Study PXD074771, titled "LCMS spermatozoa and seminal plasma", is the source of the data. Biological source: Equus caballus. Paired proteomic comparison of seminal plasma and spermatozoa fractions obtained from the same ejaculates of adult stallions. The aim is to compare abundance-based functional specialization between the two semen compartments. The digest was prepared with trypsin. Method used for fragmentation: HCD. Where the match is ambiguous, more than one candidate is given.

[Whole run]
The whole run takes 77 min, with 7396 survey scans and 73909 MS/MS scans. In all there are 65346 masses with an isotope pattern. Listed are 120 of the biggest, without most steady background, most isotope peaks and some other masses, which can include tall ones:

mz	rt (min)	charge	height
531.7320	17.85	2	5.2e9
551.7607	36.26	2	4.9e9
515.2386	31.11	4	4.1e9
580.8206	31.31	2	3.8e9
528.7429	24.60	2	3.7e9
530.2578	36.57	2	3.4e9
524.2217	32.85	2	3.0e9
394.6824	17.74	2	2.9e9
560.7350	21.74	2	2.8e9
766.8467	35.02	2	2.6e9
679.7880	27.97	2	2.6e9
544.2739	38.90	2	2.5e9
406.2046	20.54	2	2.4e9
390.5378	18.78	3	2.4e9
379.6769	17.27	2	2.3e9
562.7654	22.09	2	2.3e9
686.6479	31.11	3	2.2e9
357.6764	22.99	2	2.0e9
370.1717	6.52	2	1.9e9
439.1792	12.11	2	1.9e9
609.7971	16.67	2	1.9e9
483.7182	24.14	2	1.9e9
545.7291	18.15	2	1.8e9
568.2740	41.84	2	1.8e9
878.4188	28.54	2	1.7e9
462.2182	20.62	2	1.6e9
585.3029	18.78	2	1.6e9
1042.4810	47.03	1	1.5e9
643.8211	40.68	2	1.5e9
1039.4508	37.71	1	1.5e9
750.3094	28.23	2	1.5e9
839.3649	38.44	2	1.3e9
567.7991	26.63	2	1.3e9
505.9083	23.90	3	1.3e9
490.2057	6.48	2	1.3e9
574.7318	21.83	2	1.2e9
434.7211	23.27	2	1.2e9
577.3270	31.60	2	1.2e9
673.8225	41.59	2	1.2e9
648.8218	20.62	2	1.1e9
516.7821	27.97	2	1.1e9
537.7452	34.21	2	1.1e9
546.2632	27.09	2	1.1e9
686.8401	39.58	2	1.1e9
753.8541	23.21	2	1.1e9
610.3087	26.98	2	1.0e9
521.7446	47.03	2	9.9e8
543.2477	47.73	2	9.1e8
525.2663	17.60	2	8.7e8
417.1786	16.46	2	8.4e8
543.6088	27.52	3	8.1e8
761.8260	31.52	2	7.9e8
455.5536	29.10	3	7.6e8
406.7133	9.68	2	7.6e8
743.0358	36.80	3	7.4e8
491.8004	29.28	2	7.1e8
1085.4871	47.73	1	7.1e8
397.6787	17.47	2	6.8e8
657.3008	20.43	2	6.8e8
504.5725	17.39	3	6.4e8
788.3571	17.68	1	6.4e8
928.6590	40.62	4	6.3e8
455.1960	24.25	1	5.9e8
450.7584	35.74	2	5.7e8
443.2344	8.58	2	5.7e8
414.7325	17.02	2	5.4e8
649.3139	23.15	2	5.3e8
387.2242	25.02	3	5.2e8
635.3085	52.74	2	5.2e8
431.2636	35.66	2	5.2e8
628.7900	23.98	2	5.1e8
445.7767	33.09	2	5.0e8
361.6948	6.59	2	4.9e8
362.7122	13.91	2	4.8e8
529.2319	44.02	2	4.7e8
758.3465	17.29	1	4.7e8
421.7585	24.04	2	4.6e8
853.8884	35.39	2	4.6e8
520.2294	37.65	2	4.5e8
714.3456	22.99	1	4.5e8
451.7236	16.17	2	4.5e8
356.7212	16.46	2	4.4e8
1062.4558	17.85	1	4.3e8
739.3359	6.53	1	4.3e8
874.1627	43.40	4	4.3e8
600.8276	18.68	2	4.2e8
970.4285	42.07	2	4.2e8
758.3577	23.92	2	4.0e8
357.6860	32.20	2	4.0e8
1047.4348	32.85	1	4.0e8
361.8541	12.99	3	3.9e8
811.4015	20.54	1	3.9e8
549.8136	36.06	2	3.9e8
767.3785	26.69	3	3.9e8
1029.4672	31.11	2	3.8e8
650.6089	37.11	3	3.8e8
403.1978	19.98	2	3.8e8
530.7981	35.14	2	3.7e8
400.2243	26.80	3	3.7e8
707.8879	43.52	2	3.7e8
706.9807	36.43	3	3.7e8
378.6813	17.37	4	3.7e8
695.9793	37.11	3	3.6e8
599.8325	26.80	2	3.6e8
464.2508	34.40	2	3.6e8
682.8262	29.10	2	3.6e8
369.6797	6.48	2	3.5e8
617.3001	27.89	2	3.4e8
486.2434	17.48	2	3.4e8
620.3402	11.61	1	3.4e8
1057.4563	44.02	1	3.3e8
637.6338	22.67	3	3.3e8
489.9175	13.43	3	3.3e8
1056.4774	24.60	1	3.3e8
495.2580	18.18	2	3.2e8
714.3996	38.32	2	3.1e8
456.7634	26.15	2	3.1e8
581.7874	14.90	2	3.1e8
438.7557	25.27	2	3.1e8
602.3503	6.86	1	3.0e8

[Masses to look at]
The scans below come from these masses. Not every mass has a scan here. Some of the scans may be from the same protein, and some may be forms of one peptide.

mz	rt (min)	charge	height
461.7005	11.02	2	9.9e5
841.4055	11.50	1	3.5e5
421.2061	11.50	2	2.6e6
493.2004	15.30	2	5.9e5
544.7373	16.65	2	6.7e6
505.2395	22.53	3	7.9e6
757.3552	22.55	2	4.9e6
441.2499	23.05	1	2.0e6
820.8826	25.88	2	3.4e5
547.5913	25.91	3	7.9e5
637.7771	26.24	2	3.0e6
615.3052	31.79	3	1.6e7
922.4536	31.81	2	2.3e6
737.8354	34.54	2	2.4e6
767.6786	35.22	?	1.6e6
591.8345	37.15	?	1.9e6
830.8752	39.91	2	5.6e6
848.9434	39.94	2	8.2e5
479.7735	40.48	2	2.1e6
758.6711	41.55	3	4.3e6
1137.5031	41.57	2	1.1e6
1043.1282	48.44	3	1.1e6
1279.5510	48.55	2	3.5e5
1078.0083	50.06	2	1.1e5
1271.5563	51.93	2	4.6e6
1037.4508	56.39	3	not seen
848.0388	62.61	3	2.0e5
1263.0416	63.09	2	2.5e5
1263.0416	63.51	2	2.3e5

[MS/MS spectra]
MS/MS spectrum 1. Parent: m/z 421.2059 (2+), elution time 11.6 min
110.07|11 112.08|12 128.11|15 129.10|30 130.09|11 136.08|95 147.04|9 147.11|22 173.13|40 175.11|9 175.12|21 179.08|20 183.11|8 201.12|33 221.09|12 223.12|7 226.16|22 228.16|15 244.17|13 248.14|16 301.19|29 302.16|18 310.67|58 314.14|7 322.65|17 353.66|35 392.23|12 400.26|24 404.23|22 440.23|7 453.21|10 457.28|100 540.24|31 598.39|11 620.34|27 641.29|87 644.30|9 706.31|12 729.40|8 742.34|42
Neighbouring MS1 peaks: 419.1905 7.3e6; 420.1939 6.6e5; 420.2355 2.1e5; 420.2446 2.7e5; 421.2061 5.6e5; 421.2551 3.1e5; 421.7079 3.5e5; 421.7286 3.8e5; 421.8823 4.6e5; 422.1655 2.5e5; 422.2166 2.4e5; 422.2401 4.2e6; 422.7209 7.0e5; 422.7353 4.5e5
Candidate peptides:
- VTTSYDR (99%)
Source protein: Fibronectin type-II domain-containing protein (A0A3Q2I719)
Fragment matches:
immonium Y 136.08
a2 173.13
y1 175.12
b2-H2O 183.11
b2 201.12
y3 453.21
y4 540.24
y5 641.29
y6 742.34

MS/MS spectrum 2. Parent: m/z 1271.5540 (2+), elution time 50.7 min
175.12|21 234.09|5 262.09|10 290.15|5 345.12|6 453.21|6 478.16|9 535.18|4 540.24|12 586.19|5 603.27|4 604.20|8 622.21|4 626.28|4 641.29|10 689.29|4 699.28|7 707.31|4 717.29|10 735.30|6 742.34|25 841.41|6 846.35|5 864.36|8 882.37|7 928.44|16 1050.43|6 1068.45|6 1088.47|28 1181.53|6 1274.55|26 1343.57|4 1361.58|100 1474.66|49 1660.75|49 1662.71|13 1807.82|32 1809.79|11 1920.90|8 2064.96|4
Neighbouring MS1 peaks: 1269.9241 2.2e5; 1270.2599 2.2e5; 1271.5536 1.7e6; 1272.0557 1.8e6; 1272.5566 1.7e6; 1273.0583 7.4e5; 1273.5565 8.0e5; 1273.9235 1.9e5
Compared with scan 1, the neutral mass is about 1700.70 Da heavier. Shared peaks include scan 1's y1, y3, y4, y5 and y6.
Candidate peptides:
- C[+57.0215]TTDGSLFWISWC[+57.0215]SVTTSYDR (99%)
Source protein: Fibronectin type-II domain-containing protein (A0A3Q2I719)
Fragment matches:
y1 175.12
a2 234.09
b2 262.09
y2 290.15
b3-H2O 345.12
y3 453.21
b4 478.16
b5 535.18
y4 540.24
b6-H2O 604.20
b6 622.21
y5 641.29
a7 707.31
b7-H2O 717.29
b7 735.30
y6 742.34
y7 841.41
b8-H2O 864.36
b8 882.37
y8 928.44
b9-H2O 1050.43
b9 1068.45
y9 1088.47
b10 1181.53
y10 1274.55
y11-H2O 1343.57
y11 1361.58
y12 1474.66
y13 1660.75
y14 1807.82
y15 1920.90
y17 2064.96

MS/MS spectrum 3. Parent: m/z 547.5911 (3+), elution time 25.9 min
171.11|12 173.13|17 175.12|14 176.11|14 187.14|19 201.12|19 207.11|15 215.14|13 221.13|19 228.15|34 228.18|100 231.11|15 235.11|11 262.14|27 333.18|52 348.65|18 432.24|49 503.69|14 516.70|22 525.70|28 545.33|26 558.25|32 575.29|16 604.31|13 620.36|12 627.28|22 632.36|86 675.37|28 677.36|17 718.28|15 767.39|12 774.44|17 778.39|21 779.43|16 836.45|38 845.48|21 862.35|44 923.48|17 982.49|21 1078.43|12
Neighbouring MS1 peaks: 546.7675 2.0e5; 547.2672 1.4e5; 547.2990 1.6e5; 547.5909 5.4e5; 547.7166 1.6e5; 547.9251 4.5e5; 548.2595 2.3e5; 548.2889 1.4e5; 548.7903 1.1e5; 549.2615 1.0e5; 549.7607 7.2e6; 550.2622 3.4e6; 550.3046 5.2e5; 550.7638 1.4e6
Candidate peptides:
- KGNEEC[+57.0215]SGFSLVADK (99%)
Source protein: Lipocalin/cytosolic fatty-acid binding domain-containing protein (LOC100053653, A0A5F5PJ61)
Fragment matches:
int. VA 171.11
int. SL-CO 173.13
int. SL 201.12
int. FS-CO 207.11
int. FS 235.11
y2 262.14
y3 333.18
y4 432.24
y5 545.33
b5 558.25
y6 632.36
b6 718.28
y7 779.43
y8 836.45
b8 862.35
y9 923.48
b10-H2O 1078.43

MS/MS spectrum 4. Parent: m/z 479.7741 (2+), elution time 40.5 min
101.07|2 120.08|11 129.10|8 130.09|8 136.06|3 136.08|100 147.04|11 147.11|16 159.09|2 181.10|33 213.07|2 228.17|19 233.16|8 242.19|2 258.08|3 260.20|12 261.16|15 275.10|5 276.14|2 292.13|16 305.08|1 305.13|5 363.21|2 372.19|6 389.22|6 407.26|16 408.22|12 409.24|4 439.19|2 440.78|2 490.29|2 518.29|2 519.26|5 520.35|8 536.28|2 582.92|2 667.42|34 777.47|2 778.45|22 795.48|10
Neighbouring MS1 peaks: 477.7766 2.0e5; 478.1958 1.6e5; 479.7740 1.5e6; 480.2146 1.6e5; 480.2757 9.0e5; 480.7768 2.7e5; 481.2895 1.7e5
Candidate peptides:
- YQFLFLK (99%)
Source protein: tryptase (PRSS50, F6V8Y9)
Fragment matches:
immonium Q 101.07
immonium F 120.08
y1-H2O 129.10
y1-NH3 130.09
immonium Y 136.08
y1 147.11
int. FL-CO 233.16
y2-H2O 242.19
y2 260.20
int. FL 261.16
b2-NH3 275.10
int. QF 276.14
b2 292.13
y3 407.26
b3 439.19
y4 520.35
int. QFLF 536.28
y5 667.42
y6-NH3 778.45
y6 795.48

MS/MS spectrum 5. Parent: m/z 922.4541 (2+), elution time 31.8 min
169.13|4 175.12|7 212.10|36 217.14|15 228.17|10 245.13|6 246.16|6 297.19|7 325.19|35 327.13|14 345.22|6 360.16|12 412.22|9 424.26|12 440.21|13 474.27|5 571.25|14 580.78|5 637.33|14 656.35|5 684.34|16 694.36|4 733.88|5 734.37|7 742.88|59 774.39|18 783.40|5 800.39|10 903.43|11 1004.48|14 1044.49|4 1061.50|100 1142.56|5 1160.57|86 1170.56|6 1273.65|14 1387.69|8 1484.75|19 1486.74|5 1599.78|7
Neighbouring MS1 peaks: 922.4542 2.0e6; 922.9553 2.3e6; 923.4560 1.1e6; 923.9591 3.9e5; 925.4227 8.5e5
Candidate peptides:
- IMDPNIVGTEHYEVAR (99%)
Source protein: ATP synthase subunit beta (ATP5F1B, F6U187)
Fragment matches:
y1 175.12
int. PN 212.10
a2 217.14
b2 245.13
y2 246.16
int. PNI 325.19
int. DPN 327.13
y3 345.22
b3 360.16
int. PNIV 424.26
int. DPNI 440.21
y4 474.27
b5 571.25
y10^2 580.78
y5 637.33
a6 656.35
b6 684.34
y12^2 694.36
y13-H2O^2 733.88
y13-NH3^2 734.37
y13^2 742.88
y6 774.39
b7 783.40
y14^2 800.39
y7 903.43
y8 1004.48
y9 1061.50
y10-H2O 1142.56
y10 1160.57
y11 1273.65
y12 1387.69
y13 1484.75
y14 1599.78

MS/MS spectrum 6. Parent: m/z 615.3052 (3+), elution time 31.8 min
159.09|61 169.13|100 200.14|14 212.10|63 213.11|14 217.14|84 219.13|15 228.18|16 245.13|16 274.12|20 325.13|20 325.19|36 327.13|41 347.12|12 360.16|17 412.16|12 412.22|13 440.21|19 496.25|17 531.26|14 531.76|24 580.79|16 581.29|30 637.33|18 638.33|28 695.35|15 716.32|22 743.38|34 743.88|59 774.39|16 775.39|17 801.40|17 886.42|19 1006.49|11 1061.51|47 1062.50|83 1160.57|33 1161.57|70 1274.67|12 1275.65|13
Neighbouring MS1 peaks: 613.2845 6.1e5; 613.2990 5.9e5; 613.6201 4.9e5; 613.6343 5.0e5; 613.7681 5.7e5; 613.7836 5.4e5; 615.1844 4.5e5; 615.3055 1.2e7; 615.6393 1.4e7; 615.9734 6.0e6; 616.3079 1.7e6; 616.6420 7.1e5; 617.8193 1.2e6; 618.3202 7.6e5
Same neutral mass as scan 5, at another charge and at about the same time. The peaks in common include that scan's b2, b3, y5, y6, y9, y10 and y10^2.
Candidate peptides:
- IMDPNIVGTEHYEVAR (90%)
Source protein: ATP synthase subunit beta (ATP5F1B, F6U187)
Fragment matches:
a2 217.14
b2 245.13
int. PNI 325.19
int. DPN 327.13
b3 360.16
int. DPNI 440.21
y9^2 531.26
y10^2 580.79
y5 637.33
y6 774.39
y9 1061.51
y10 1160.57

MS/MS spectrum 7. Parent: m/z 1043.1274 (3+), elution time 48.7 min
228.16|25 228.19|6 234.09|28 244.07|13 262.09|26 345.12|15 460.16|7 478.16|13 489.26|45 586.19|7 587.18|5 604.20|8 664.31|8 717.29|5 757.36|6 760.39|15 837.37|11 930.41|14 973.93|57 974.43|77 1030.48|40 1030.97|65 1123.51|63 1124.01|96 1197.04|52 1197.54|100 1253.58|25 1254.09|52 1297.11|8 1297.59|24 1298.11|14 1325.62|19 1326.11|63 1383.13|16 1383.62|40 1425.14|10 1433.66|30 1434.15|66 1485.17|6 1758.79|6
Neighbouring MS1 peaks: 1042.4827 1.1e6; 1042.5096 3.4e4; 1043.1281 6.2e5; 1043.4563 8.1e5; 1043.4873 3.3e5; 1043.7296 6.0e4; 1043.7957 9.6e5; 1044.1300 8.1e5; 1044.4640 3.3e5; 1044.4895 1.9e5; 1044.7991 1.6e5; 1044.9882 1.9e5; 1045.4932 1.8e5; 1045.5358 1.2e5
Relative to scan 2, this peptide measures about 585.27 Da heavier. Shared peaks include scan 2's b2 and b4. Shifted by that mass: scan 2's y1 to 760.39 (y6 here).
Candidate peptides:
- C[+57.0215]TTDGSLFWISWC[+57.0215]SVTTSYDRDGAWR (99%)
Source protein: Fibronectin type-II domain-containing protein (A0A3Q2I719)
Fragment matches:
a2 234.09
b2-H2O 244.07
b2 262.09
b3-H2O 345.12
b4-H2O 460.16
b4 478.16
y4 489.26
b6-H2O 604.20
y11^2 664.31
b7-H2O 717.29
y13^2 757.36
y6 760.39
y14^2 837.37
y15^2 930.41
y16^2 973.93
y16^2 isotope 974.43
y17^2 1030.48
y18^2 1123.51
y18^2 isotope 1124.01
y19^2 1197.04
y19^2 isotope 1197.54
y20^2 1253.58
y20^2 isotope 1254.09
y21^2 1297.11
y22^2 1325.62
y23^2 1383.13
y23^2 isotope 1383.62
y24-NH3^2 1425.14
y24^2 1433.66
y24^2 isotope 1434.15

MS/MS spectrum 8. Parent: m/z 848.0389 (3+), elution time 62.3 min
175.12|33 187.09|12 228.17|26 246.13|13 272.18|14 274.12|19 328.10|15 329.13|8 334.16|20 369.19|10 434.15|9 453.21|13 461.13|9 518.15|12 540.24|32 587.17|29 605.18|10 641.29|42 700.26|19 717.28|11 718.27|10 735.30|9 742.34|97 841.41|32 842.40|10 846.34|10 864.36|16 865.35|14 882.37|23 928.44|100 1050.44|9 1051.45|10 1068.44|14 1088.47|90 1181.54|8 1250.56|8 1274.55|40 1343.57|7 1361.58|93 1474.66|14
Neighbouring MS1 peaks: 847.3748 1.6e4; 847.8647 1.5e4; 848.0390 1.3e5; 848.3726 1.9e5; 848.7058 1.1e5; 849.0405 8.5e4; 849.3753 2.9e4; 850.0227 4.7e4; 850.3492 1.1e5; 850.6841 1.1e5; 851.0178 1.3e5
The same neutral mass as scan 2, in a different charge state, but 12 min later. The peaks in common include that scan's y5, y6, y7, y8, y9, y10, y11 and y12.
Candidate peptides:
- C[+57.0215]TTDGSLFWISWC[+57.0215]SVTTSYDR (99%)
Source protein: Fibronectin type-II domain-containing protein (A0A3Q2I719)
Fragment matches:
y1 175.12
int. SW-CO 246.13
int. SW 274.12
int. FW 334.16
int. SWC[+57.0215] 434.15
y3 453.21
y4 540.24
y5 641.29
b7 735.30
y6 742.34
y7 841.41
b8-H2O 864.36
b8 882.37
y8 928.44
b9-H2O 1050.44
b9-H2O isotope 1051.45
b9 1068.44
y9 1088.47
b10 1181.54
b11-H2O 1250.56
y10 1274.55
y11-H2O 1343.57
y11 1361.58
y12 1474.66

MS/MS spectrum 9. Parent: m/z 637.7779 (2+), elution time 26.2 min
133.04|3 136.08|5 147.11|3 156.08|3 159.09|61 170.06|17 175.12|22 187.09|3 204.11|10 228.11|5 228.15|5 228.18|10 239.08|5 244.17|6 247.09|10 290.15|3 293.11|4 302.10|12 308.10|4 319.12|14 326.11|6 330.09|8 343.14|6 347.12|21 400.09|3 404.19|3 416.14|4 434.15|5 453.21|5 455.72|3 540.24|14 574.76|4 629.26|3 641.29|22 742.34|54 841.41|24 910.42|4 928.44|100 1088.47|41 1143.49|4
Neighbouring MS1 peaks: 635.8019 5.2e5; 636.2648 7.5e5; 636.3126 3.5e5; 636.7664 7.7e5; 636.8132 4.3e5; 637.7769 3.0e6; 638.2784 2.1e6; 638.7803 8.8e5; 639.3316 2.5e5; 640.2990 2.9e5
Compared with scan 1, the neutral mass is about 433.14 Da heavier. The peaks in common include that scan's y1, y3, y4, y5 and y6.
Candidate peptides:
- WC[+57.0215]SVTTSYDR (99%)
Source protein: Fibronectin type-II domain-containing protein (A0A3Q2I719)
Fragment matches:
immonium C(cam) 133.04
immonium Y 136.08
immonium W 159.09
y1 175.12
y2 290.15
a2 319.12
b2 347.12
b3-H2O 416.14
b3 434.15
y3 453.21
y8-H2O^2 455.72
y4 540.24
p-NH3^2 629.26
y5 641.29
y6 742.34
y7 841.41
y8-H2O 910.42
y8 928.44
y9 1088.47

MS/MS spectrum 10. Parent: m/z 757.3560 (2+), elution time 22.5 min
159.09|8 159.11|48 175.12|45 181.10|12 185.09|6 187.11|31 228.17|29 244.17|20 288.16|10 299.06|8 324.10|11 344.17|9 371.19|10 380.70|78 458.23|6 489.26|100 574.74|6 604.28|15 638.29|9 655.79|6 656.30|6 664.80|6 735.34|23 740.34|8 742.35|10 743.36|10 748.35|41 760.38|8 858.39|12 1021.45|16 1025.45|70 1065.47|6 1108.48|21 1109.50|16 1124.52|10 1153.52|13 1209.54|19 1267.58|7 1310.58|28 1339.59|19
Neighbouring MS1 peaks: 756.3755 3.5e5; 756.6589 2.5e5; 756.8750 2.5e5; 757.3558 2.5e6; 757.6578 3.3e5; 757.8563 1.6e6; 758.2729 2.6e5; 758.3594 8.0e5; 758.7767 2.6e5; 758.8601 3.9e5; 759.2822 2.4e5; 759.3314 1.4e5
Candidate peptides:
- SVTTSYDRDGAWR (99%)
Source protein: Fibronectin type-II domain-containing protein (A0A3Q2I719)
Fragment matches:
immonium W 159.09
a2 159.11
y1 175.12
b2 187.11
b3 288.16
y2-NH3 344.17
b4-H2O 371.19
y6^2 380.70
b5-H2O 458.23
y4 489.26
y5 604.28
y11-NH3^2 655.79
y6-NH3 743.36
p-H2O^2 748.35
y6 760.38
y7-NH3 858.39
y8-NH3 1021.45
b9 1025.45
y9-NH3 1108.48
b11 1153.52
y11-NH3 1310.58
b12 1339.59

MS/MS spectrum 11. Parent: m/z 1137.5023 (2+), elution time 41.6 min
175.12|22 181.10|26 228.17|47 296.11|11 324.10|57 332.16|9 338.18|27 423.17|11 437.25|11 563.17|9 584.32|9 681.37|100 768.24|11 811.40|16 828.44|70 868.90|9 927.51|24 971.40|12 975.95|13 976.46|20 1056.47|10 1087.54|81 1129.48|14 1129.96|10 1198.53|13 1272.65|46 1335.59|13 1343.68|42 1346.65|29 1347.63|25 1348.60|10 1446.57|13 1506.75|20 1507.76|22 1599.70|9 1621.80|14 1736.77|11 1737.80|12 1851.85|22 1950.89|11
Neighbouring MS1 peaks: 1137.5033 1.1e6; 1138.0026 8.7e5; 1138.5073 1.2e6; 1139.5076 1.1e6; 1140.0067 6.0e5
Candidate peptides:
- YC[+57.0215]VDDDYAK[+57.0215]C[+57.0215]VFPFVYR (90%)
Source protein: Fibronectin type-II domain-containing protein (A0A3Q2I719)
Fragment matches:
y1 175.12
a2 296.11
b2 324.10
y2 338.18
b3 423.17
y3 437.25
y4 584.32
y5 681.37
b6 768.24
y12^2 811.40
y6 828.44
y13^2 868.90
y7 927.51
y15^2 975.95
y15^2 isotope 976.46
y8 1087.54
y9 1272.65
y10 1343.68
b11 1446.57
y11 1506.75
y11 isotope 1507.76
y12 1621.80
y14 1851.85
y15 1950.89

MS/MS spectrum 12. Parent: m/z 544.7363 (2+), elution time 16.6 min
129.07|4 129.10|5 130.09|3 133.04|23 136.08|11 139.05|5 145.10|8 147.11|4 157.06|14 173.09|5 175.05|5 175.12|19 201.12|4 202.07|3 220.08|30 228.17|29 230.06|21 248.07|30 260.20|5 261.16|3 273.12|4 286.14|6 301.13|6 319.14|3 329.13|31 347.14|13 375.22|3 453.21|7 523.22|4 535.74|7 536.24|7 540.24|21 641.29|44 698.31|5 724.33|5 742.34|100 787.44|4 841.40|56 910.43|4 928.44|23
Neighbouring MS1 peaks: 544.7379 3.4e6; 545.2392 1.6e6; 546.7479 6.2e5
Against scan 9, the neutral mass is about 186.08 Da lighter. Recurring here: scan 9's y1, y3, y4, y5, y6, y7 and y8. Shifted by that mass: scan 9's b3 to 248.07 (b2 here).
Candidate peptides:
- C[+57.0215]SVTTSYDR (99%)
Source protein: Fibronectin type-II domain-containing protein (A0A3Q2I719)
Fragment matches:
a1 133.04
immonium Y 136.08
y1 175.12
int. VT 201.12
a2 220.08
b2-H2O 230.06
b2 248.07
y2-NH3 273.12
a3 319.14
b3-H2O 329.13
b3 347.14
y3 453.21
y4-NH3 523.22
p-H2O^2 535.74
p-H2O^2 isotope 536.24
y4 540.24
y5 641.29
y6-H2O 724.33
y6 742.34
y7 841.40
y8-H2O 910.43
y8 928.44

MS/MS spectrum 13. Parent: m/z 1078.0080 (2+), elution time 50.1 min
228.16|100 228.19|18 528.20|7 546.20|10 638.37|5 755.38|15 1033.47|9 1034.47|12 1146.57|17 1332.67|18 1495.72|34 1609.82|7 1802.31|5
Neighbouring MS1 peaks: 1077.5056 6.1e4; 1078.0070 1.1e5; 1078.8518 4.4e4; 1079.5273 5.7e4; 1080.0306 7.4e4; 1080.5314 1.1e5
Candidate peptides:
- TEEDAIYSVIYDGYNVFR at M+1 (90%)
Source protein: Lipocalin/cytosolic fatty-acid binding domain-containing protein (LOC100053653, A0A5F5PJ61)
Fragment matches:
b5-H2O 528.20
b5 546.20
y6 755.38
y8 1033.47
y8 isotope 1034.47
y9 1146.57
y11 1332.67
y12 1495.72

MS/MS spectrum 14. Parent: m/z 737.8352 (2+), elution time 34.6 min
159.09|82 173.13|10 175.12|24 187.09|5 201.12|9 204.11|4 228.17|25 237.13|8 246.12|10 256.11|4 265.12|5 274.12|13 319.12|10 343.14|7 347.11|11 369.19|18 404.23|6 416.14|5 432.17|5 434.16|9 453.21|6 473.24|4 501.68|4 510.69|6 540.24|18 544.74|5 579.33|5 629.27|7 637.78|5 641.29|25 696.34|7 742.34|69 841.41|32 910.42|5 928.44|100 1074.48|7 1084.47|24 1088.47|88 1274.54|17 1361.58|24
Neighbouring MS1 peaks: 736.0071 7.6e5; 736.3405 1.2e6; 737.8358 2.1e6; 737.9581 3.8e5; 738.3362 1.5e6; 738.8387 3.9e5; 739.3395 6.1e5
Compared with scan 9, this peptide measures about 200.11 Da heavier. The peaks in common include scan 9's y1, y3, y4, y5, y6, y7, y8 and y9.
Candidate peptides:
- ISWC[+57.0215]SVTTSYDR (99%)
Source protein: Fibronectin type-II domain-containing protein (A0A3Q2I719)
Fragment matches:
immonium W 159.09
a2 173.13
y1 175.12
b2 201.12
b3-H2O 369.19
y3 453.21
y4 540.24
y9^2 544.74
y10-NH3^2 629.27
y10^2 637.78
y5 641.29
y6 742.34
y7 841.41
y8-H2O 910.42
y8 928.44
y9 1088.47
y10 1274.54
y11 1361.58

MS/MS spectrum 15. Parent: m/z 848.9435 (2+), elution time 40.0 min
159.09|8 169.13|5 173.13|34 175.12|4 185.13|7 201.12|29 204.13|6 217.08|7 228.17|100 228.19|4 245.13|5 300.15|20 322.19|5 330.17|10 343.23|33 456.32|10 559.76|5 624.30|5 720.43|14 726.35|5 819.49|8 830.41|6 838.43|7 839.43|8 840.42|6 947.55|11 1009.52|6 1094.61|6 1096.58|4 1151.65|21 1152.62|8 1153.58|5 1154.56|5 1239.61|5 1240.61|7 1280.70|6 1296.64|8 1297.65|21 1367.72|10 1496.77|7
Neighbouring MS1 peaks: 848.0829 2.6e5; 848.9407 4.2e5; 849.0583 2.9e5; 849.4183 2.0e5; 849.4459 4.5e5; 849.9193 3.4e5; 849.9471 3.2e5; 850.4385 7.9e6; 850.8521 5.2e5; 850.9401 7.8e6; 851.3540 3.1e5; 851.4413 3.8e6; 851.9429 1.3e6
Candidate peptides:
- SLESEGFQVTYLPVK (99%)
Source protein: Cysteine desulfurase (NFS1, A0A9L0SKR3)
Fragment matches:
a2 173.13
b2 201.12
int. ES 217.08
y2-H2O 228.17
b3 330.17
y3 343.23
y4 456.32
y6 720.43
y7 819.49
p-NH3^2 840.42
y8 947.55
y9 1094.61
y10 1151.65
y11 1280.70
y12 1367.72
y13 1496.77

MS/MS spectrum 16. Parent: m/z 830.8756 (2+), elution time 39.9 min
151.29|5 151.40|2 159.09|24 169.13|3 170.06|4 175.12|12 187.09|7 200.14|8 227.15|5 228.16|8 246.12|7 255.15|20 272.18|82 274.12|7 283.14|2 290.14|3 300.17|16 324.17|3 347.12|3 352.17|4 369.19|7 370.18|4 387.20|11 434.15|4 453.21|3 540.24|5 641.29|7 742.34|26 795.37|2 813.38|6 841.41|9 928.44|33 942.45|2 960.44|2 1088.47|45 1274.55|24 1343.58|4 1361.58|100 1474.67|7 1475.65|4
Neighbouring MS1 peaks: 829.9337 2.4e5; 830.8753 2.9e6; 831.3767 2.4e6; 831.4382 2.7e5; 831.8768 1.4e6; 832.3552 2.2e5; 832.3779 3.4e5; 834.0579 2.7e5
Against scan 14, this peptide measures about 186.08 Da heavier. Recurring here: that scan's y4, y5, y6, y7, y8, y9, y10 and y11. Moved by the same mass: that scan's b2 to 387.20 (b3 here).
Candidate peptides:
- WISWC[+57.0215]SVTTSYDR (99%)
Source protein: Fibronectin type-II domain-containing protein (A0A3Q2I719)
Fragment matches:
immonium W 159.09
y1 175.12
int. SW-CO 246.12
a2 272.18
int. SW 274.12
y2 290.14
b2 300.17
int. WC[+57.0215] 347.12
b3-H2O 369.19
b3 387.20
int. SWC[+57.0215] 434.15
y3 453.21
y4 540.24
y5 641.29
y6 742.34
y7 841.41
y8 928.44
y9 1088.47
y10 1274.55
y11-H2O 1343.58
y11 1361.58
y12 1474.67

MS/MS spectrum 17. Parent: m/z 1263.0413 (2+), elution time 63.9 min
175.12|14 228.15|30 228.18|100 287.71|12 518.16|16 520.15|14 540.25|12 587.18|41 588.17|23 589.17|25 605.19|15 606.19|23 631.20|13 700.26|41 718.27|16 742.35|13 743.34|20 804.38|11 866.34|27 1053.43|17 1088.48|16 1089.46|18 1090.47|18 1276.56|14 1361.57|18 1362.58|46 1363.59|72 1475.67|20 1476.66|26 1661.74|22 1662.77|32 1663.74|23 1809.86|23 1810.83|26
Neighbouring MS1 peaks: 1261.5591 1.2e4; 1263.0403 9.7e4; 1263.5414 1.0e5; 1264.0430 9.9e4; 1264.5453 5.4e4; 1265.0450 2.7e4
Candidate peptides:
- C[+39.9949]TTDGSLFWISWC[+57.0215]SVTTSYDR (35%)
Source protein: Fibronectin type-II domain-containing protein (A0A3Q2I719), if the peptide is right
Fragment matches:
y1 175.12
b5 518.16
y4 540.25
b6-H2O 587.18
b6 605.19
b7-H2O 700.26
b7 718.27
y6 742.35
y9 1088.48
y18^2 1090.47
y11 1361.57

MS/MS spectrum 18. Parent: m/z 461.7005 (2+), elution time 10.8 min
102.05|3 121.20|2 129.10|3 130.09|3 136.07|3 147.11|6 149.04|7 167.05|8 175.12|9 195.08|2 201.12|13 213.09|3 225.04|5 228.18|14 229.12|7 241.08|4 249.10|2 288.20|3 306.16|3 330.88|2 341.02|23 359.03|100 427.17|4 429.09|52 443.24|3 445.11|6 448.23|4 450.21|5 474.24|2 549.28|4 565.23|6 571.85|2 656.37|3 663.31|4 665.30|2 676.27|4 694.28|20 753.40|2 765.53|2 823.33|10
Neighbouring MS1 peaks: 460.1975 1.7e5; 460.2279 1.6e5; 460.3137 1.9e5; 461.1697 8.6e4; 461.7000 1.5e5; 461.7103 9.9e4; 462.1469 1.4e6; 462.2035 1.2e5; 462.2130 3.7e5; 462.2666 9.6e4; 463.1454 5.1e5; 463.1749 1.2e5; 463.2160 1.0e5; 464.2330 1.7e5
Candidate peptides:
- VEEDGSMR (99%)
Source protein: Lipocalin/cytosolic fatty-acid binding domain-containing protein (LOC100053653, A0A5F5PJ61)
Fragment matches:
immonium E 102.05
y1 175.12
a2 201.12
b2 229.12
y2 306.16
y4 450.21
y5 565.23
y6-H2O 676.27
y6 694.28
y7 823.33

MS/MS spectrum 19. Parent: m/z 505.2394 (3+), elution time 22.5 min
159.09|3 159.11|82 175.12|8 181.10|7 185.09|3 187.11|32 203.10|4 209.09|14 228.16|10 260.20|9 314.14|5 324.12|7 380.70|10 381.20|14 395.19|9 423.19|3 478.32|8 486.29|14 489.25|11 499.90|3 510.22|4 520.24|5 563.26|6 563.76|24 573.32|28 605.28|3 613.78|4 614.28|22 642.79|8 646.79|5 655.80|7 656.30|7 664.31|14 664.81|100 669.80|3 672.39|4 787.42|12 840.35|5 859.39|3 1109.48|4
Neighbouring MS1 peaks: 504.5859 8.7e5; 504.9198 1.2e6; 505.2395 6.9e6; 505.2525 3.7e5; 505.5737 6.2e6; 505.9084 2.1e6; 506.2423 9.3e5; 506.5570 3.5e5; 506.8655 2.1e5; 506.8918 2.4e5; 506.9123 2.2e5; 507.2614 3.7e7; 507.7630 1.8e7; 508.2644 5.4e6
Same neutral mass as scan 10, at another charge and at about the same time. Shared peaks include that scan's b2, y1, y4 and y6^2.
Candidate peptides:
- SVTTSYDRDGAWR (99%)
Source protein: Fibronectin type-II domain-containing protein (A0A3Q2I719)
Fragment matches:
immonium W 159.09
a2 159.11
y1 175.12
b2 187.11
y6^2 380.70
y4 489.25
y9^2 563.26
y10^2 613.78
y11-NH3^2 655.80
y11^2 664.31

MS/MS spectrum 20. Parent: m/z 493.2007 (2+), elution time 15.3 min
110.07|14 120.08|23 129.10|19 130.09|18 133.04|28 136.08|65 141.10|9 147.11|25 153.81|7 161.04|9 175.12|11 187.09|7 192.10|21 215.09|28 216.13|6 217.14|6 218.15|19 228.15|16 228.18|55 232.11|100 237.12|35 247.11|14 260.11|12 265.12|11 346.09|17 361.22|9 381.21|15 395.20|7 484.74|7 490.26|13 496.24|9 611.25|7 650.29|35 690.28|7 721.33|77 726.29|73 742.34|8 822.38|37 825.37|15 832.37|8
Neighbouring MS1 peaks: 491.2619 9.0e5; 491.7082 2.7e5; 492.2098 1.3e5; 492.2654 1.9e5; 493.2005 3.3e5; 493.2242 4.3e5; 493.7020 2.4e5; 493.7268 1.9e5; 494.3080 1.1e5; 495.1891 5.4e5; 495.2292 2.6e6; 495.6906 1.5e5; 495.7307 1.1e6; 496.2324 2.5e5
Candidate peptides:
- C[+57.0215]VDDDYAK (99%)
Source protein: Fibronectin type-II domain-containing protein (A0A3Q2I719)
Fragment matches:
y1-H2O 129.10
y1-NH3 130.09
a1 133.04
immonium Y 136.08
y1 147.11
y2 218.15
a2 232.11
b2 260.11
int. DDD 346.09
y3 381.21
y4 496.24
y6 726.29
y7 825.37

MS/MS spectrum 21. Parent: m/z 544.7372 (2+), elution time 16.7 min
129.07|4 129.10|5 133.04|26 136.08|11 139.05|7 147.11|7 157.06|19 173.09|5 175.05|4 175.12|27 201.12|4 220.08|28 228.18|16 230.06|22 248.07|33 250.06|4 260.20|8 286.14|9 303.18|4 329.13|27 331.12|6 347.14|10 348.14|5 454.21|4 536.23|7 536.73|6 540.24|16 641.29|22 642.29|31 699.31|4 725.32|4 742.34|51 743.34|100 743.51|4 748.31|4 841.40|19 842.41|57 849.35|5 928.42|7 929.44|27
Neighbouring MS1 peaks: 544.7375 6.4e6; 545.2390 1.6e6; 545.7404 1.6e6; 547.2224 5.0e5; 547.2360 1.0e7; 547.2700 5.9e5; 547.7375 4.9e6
Same precursor as scan 12 and at about the same time. Recurring here: that scan's b2, b3, y1, y4, y5, y6 and y7.
Candidate peptides:
- C[+57.0215]SVTTSYDR (99%)
Source protein: Fibronectin type-II domain-containing protein (A0A3Q2I719)
Fragment matches:
a1 133.04
immonium Y 136.08
y1 175.12
int. VT 201.12
a2 220.08
b2-H2O 230.06
b2 248.07
b3-H2O 329.13
b3 347.14
y4 540.24
y5 641.29
y6 742.34
y7 841.40

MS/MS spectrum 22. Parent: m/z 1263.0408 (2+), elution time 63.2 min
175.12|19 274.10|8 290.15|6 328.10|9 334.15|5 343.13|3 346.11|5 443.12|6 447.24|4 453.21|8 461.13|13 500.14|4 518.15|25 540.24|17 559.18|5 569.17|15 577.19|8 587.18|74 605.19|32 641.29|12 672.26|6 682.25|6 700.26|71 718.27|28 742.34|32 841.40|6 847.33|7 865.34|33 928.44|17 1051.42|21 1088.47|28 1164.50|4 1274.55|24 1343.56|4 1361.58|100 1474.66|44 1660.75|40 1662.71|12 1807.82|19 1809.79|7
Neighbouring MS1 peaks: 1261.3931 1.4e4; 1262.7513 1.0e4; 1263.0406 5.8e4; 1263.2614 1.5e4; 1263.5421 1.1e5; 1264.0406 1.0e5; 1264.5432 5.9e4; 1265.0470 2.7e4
Against scan 2, this peptide measures about 17.03 Da lighter. Shared peaks include scan 2's y7, y8, y9, y10, y11, y12, y13 and y14. Shifted by that mass: scan 2's b4 to 461.13, b5 to 518.15, b6 to 605.19, b7 to 718.27, b8 to 865.34.
Candidate peptides:
- C[+39.9949]TTDGSLFWISWC[+57.0215]SVTTSYDR (70%)
Source protein: Fibronectin type-II domain-containing protein (A0A3Q2I719), if the peptide is right
Fragment matches:
y1 175.12
int. TDG 274.10
y2 290.15
b3-H2O 328.10
int. FW 334.15
b3 346.11
b4-H2O 443.12
int. LFW 447.24
y3 453.21
b4 461.13
b5-H2O 500.14
b5 518.15
y4 540.24
a6 577.19
b6-H2O 587.18
b6 605.19
y5 641.29
b7-H2O 700.26
b7 718.27
y6 742.34
y7 841.40
b8-H2O 847.33
b8 865.34
y8 928.44
b9 1051.42
y9 1088.47
b10 1164.50
y10 1274.55
y11-H2O 1343.56
y11 1361.58
y12 1474.66
y13 1660.75
y14 1807.82

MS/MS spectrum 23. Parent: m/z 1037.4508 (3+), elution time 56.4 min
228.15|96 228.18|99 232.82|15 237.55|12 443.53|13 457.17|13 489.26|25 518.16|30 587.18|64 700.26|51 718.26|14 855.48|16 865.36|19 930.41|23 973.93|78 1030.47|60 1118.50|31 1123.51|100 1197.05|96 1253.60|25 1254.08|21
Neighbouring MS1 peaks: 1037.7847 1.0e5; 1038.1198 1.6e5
Candidate peptides:
- C[+39.9949]TTDGSLFWISWC[+57.0215]SVTTSYDRDGAWR (35%)
Source protein: Fibronectin type-II domain-containing protein (A0A3Q2I719), if the peptide is right
Fragment matches:
y4 489.26
b5 518.16
b6-H2O 587.18
b7-H2O 700.26
b7 718.26
b8 865.36
y15^2 930.41
y16^2 973.93
y17^2 1030.47
y18^2 1123.51
y19^2 1197.05
y20^2 1253.60

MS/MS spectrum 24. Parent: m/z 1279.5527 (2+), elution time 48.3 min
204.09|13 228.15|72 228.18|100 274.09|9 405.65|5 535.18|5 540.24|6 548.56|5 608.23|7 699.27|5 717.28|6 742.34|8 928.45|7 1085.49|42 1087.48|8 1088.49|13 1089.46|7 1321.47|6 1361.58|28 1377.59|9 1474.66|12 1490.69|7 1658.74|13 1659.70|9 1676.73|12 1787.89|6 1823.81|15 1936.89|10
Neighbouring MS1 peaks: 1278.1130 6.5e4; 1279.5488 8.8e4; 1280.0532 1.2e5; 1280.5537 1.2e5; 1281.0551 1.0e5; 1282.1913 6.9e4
Relative to scan 8, the neutral mass is about 16.00 Da heavier. Recurring here: that scan's y4, y6, y8, y9, y11 and y12.
Candidate peptides:
- C[+57.0215]TTDGSLFW[+15.9949]ISWC[+57.0215]SVTTSYDR (90%)
Source protein: Fibronectin type-II domain-containing protein (A0A3Q2I719)
Fragment matches:
b5 535.18
y4 540.24
b7-H2O 717.28
y6 742.34
y8 928.45
y9 1088.49
y18-H2O^2 1089.46
y11 1361.58
y12 1474.66
y13-H2O 1658.74
y13-NH3 1659.70
y13 1676.73
y14 1823.81
y15 1936.89

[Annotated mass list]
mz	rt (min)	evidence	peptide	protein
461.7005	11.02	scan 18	VEEDGSMR	Lipocalin/cytosolic fatty-acid binding domain-containing protein (A0A5F5PJ61)
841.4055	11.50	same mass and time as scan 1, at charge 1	VTTSYDR	Fibronectin type-II domain-containing protein (A0A3Q2I719)
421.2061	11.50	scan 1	VTTSYDR	Fibronectin type-II domain-containing protein (A0A3Q2I719)
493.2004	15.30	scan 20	C[+57.0215]VDDDYAK	Fibronectin type-II domain-containing protein (A0A3Q2I719)
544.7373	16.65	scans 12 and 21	C[+57.0215]SVTTSYDR	Fibronectin type-II domain-containing protein (A0A3Q2I719)
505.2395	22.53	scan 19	SVTTSYDRDGAWR	Fibronectin type-II domain-containing protein (A0A3Q2I719)
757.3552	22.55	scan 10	SVTTSYDRDGAWR	Fibronectin type-II domain-containing protein (A0A3Q2I719)
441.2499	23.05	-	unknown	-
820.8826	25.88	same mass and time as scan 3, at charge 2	KGNEEC[+57.0215]SGFSLVADK	Lipocalin/cytosolic fatty-acid binding domain-containing protein (A0A5F5PJ61)
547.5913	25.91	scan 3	KGNEEC[+57.0215]SGFSLVADK	Lipocalin/cytosolic fatty-acid binding domain-containing protein (A0A5F5PJ61)
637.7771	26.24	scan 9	WC[+57.0215]SVTTSYDR	Fibronectin type-II domain-containing protein (A0A3Q2I719)
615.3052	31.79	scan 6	IMDPNIVGTEHYEVAR	ATP5F1B
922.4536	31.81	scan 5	IMDPNIVGTEHYEVAR	ATP5F1B
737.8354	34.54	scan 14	ISWC[+57.0215]SVTTSYDR	Fibronectin type-II domain-containing protein (A0A3Q2I719)
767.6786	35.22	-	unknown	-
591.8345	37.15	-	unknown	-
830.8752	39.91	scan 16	WISWC[+57.0215]SVTTSYDR	Fibronectin type-II domain-containing protein (A0A3Q2I719)
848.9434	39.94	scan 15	SLESEGFQVTYLPVK	NFS1
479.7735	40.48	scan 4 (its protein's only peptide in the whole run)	YQFLFLK	PRSS50 (rests on one peptide)
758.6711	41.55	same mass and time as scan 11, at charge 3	YC[+57.0215]VDDDYAK[+57.0215]C[+57.0215]VFPFVYR	Fibronectin type-II domain-containing protein (A0A3Q2I719)
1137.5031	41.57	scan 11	YC[+57.0215]VDDDYAK[+57.0215]C[+57.0215]VFPFVYR	Fibronectin type-II domain-containing protein (A0A3Q2I719)
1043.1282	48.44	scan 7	C[+57.0215]TTDGSLFWISWC[+57.0215]SVTTSYDRDGAWR	Fibronectin type-II domain-containing protein (A0A3Q2I719)
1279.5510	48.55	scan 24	C[+57.0215]TTDGSLFW[+15.9949]ISWC[+57.0215]SVTTSYDR	Fibronectin type-II domain-containing protein (A0A3Q2I719)
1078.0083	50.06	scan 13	TEEDAIYSVIYDGYNVFR at M+1	Lipocalin/cytosolic fatty-acid binding domain-containing protein (A0A5F5PJ61)
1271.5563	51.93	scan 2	C[+57.0215]TTDGSLFWISWC[+57.0215]SVTTSYDR	Fibronectin type-II domain-containing protein (A0A3Q2I719)
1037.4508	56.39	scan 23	C[+39.9949]TTDGSLFWISWC[+57.0215]SVTTSYDRDGAWR (only a guess)	Fibronectin type-II domain-containing protein (A0A3Q2I719), if the peptide is right
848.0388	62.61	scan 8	C[+57.0215]TTDGSLFWISWC[+57.0215]SVTTSYDR	Fibronectin type-II domain-containing protein (A0A3Q2I719)
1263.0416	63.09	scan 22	C[+39.9949]TTDGSLFWISWC[+57.0215]SVTTSYDR (uncertain)	Fibronectin type-II domain-containing protein (A0A3Q2I719), if the peptide is right
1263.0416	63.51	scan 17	C[+39.9949]TTDGSLFWISWC[+57.0215]SVTTSYDR (only a guess)	Fibronectin type-II domain-containing protein (A0A3Q2I719), if the peptide is right

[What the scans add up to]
- Scans 1, 2, 7, 8, 9, 10, 11, 12, 14, 16, 19, 20, 21 and 24: 10 peptides of Fibronectin type-II domain-containing protein (A0A3Q2I719). These scans cover residues 89-105 and 112-137 of its 139 residues. Scans 17, 22 and 23 may belong here too.
- Scans 3, 13 and 18: 3 peptides of Lipocalin/cytosolic fatty-acid binding domain-containing protein (LOC100053653, A0A5F5PJ61). These scans cover residues 50-57 and 78-110 of its 185 residues.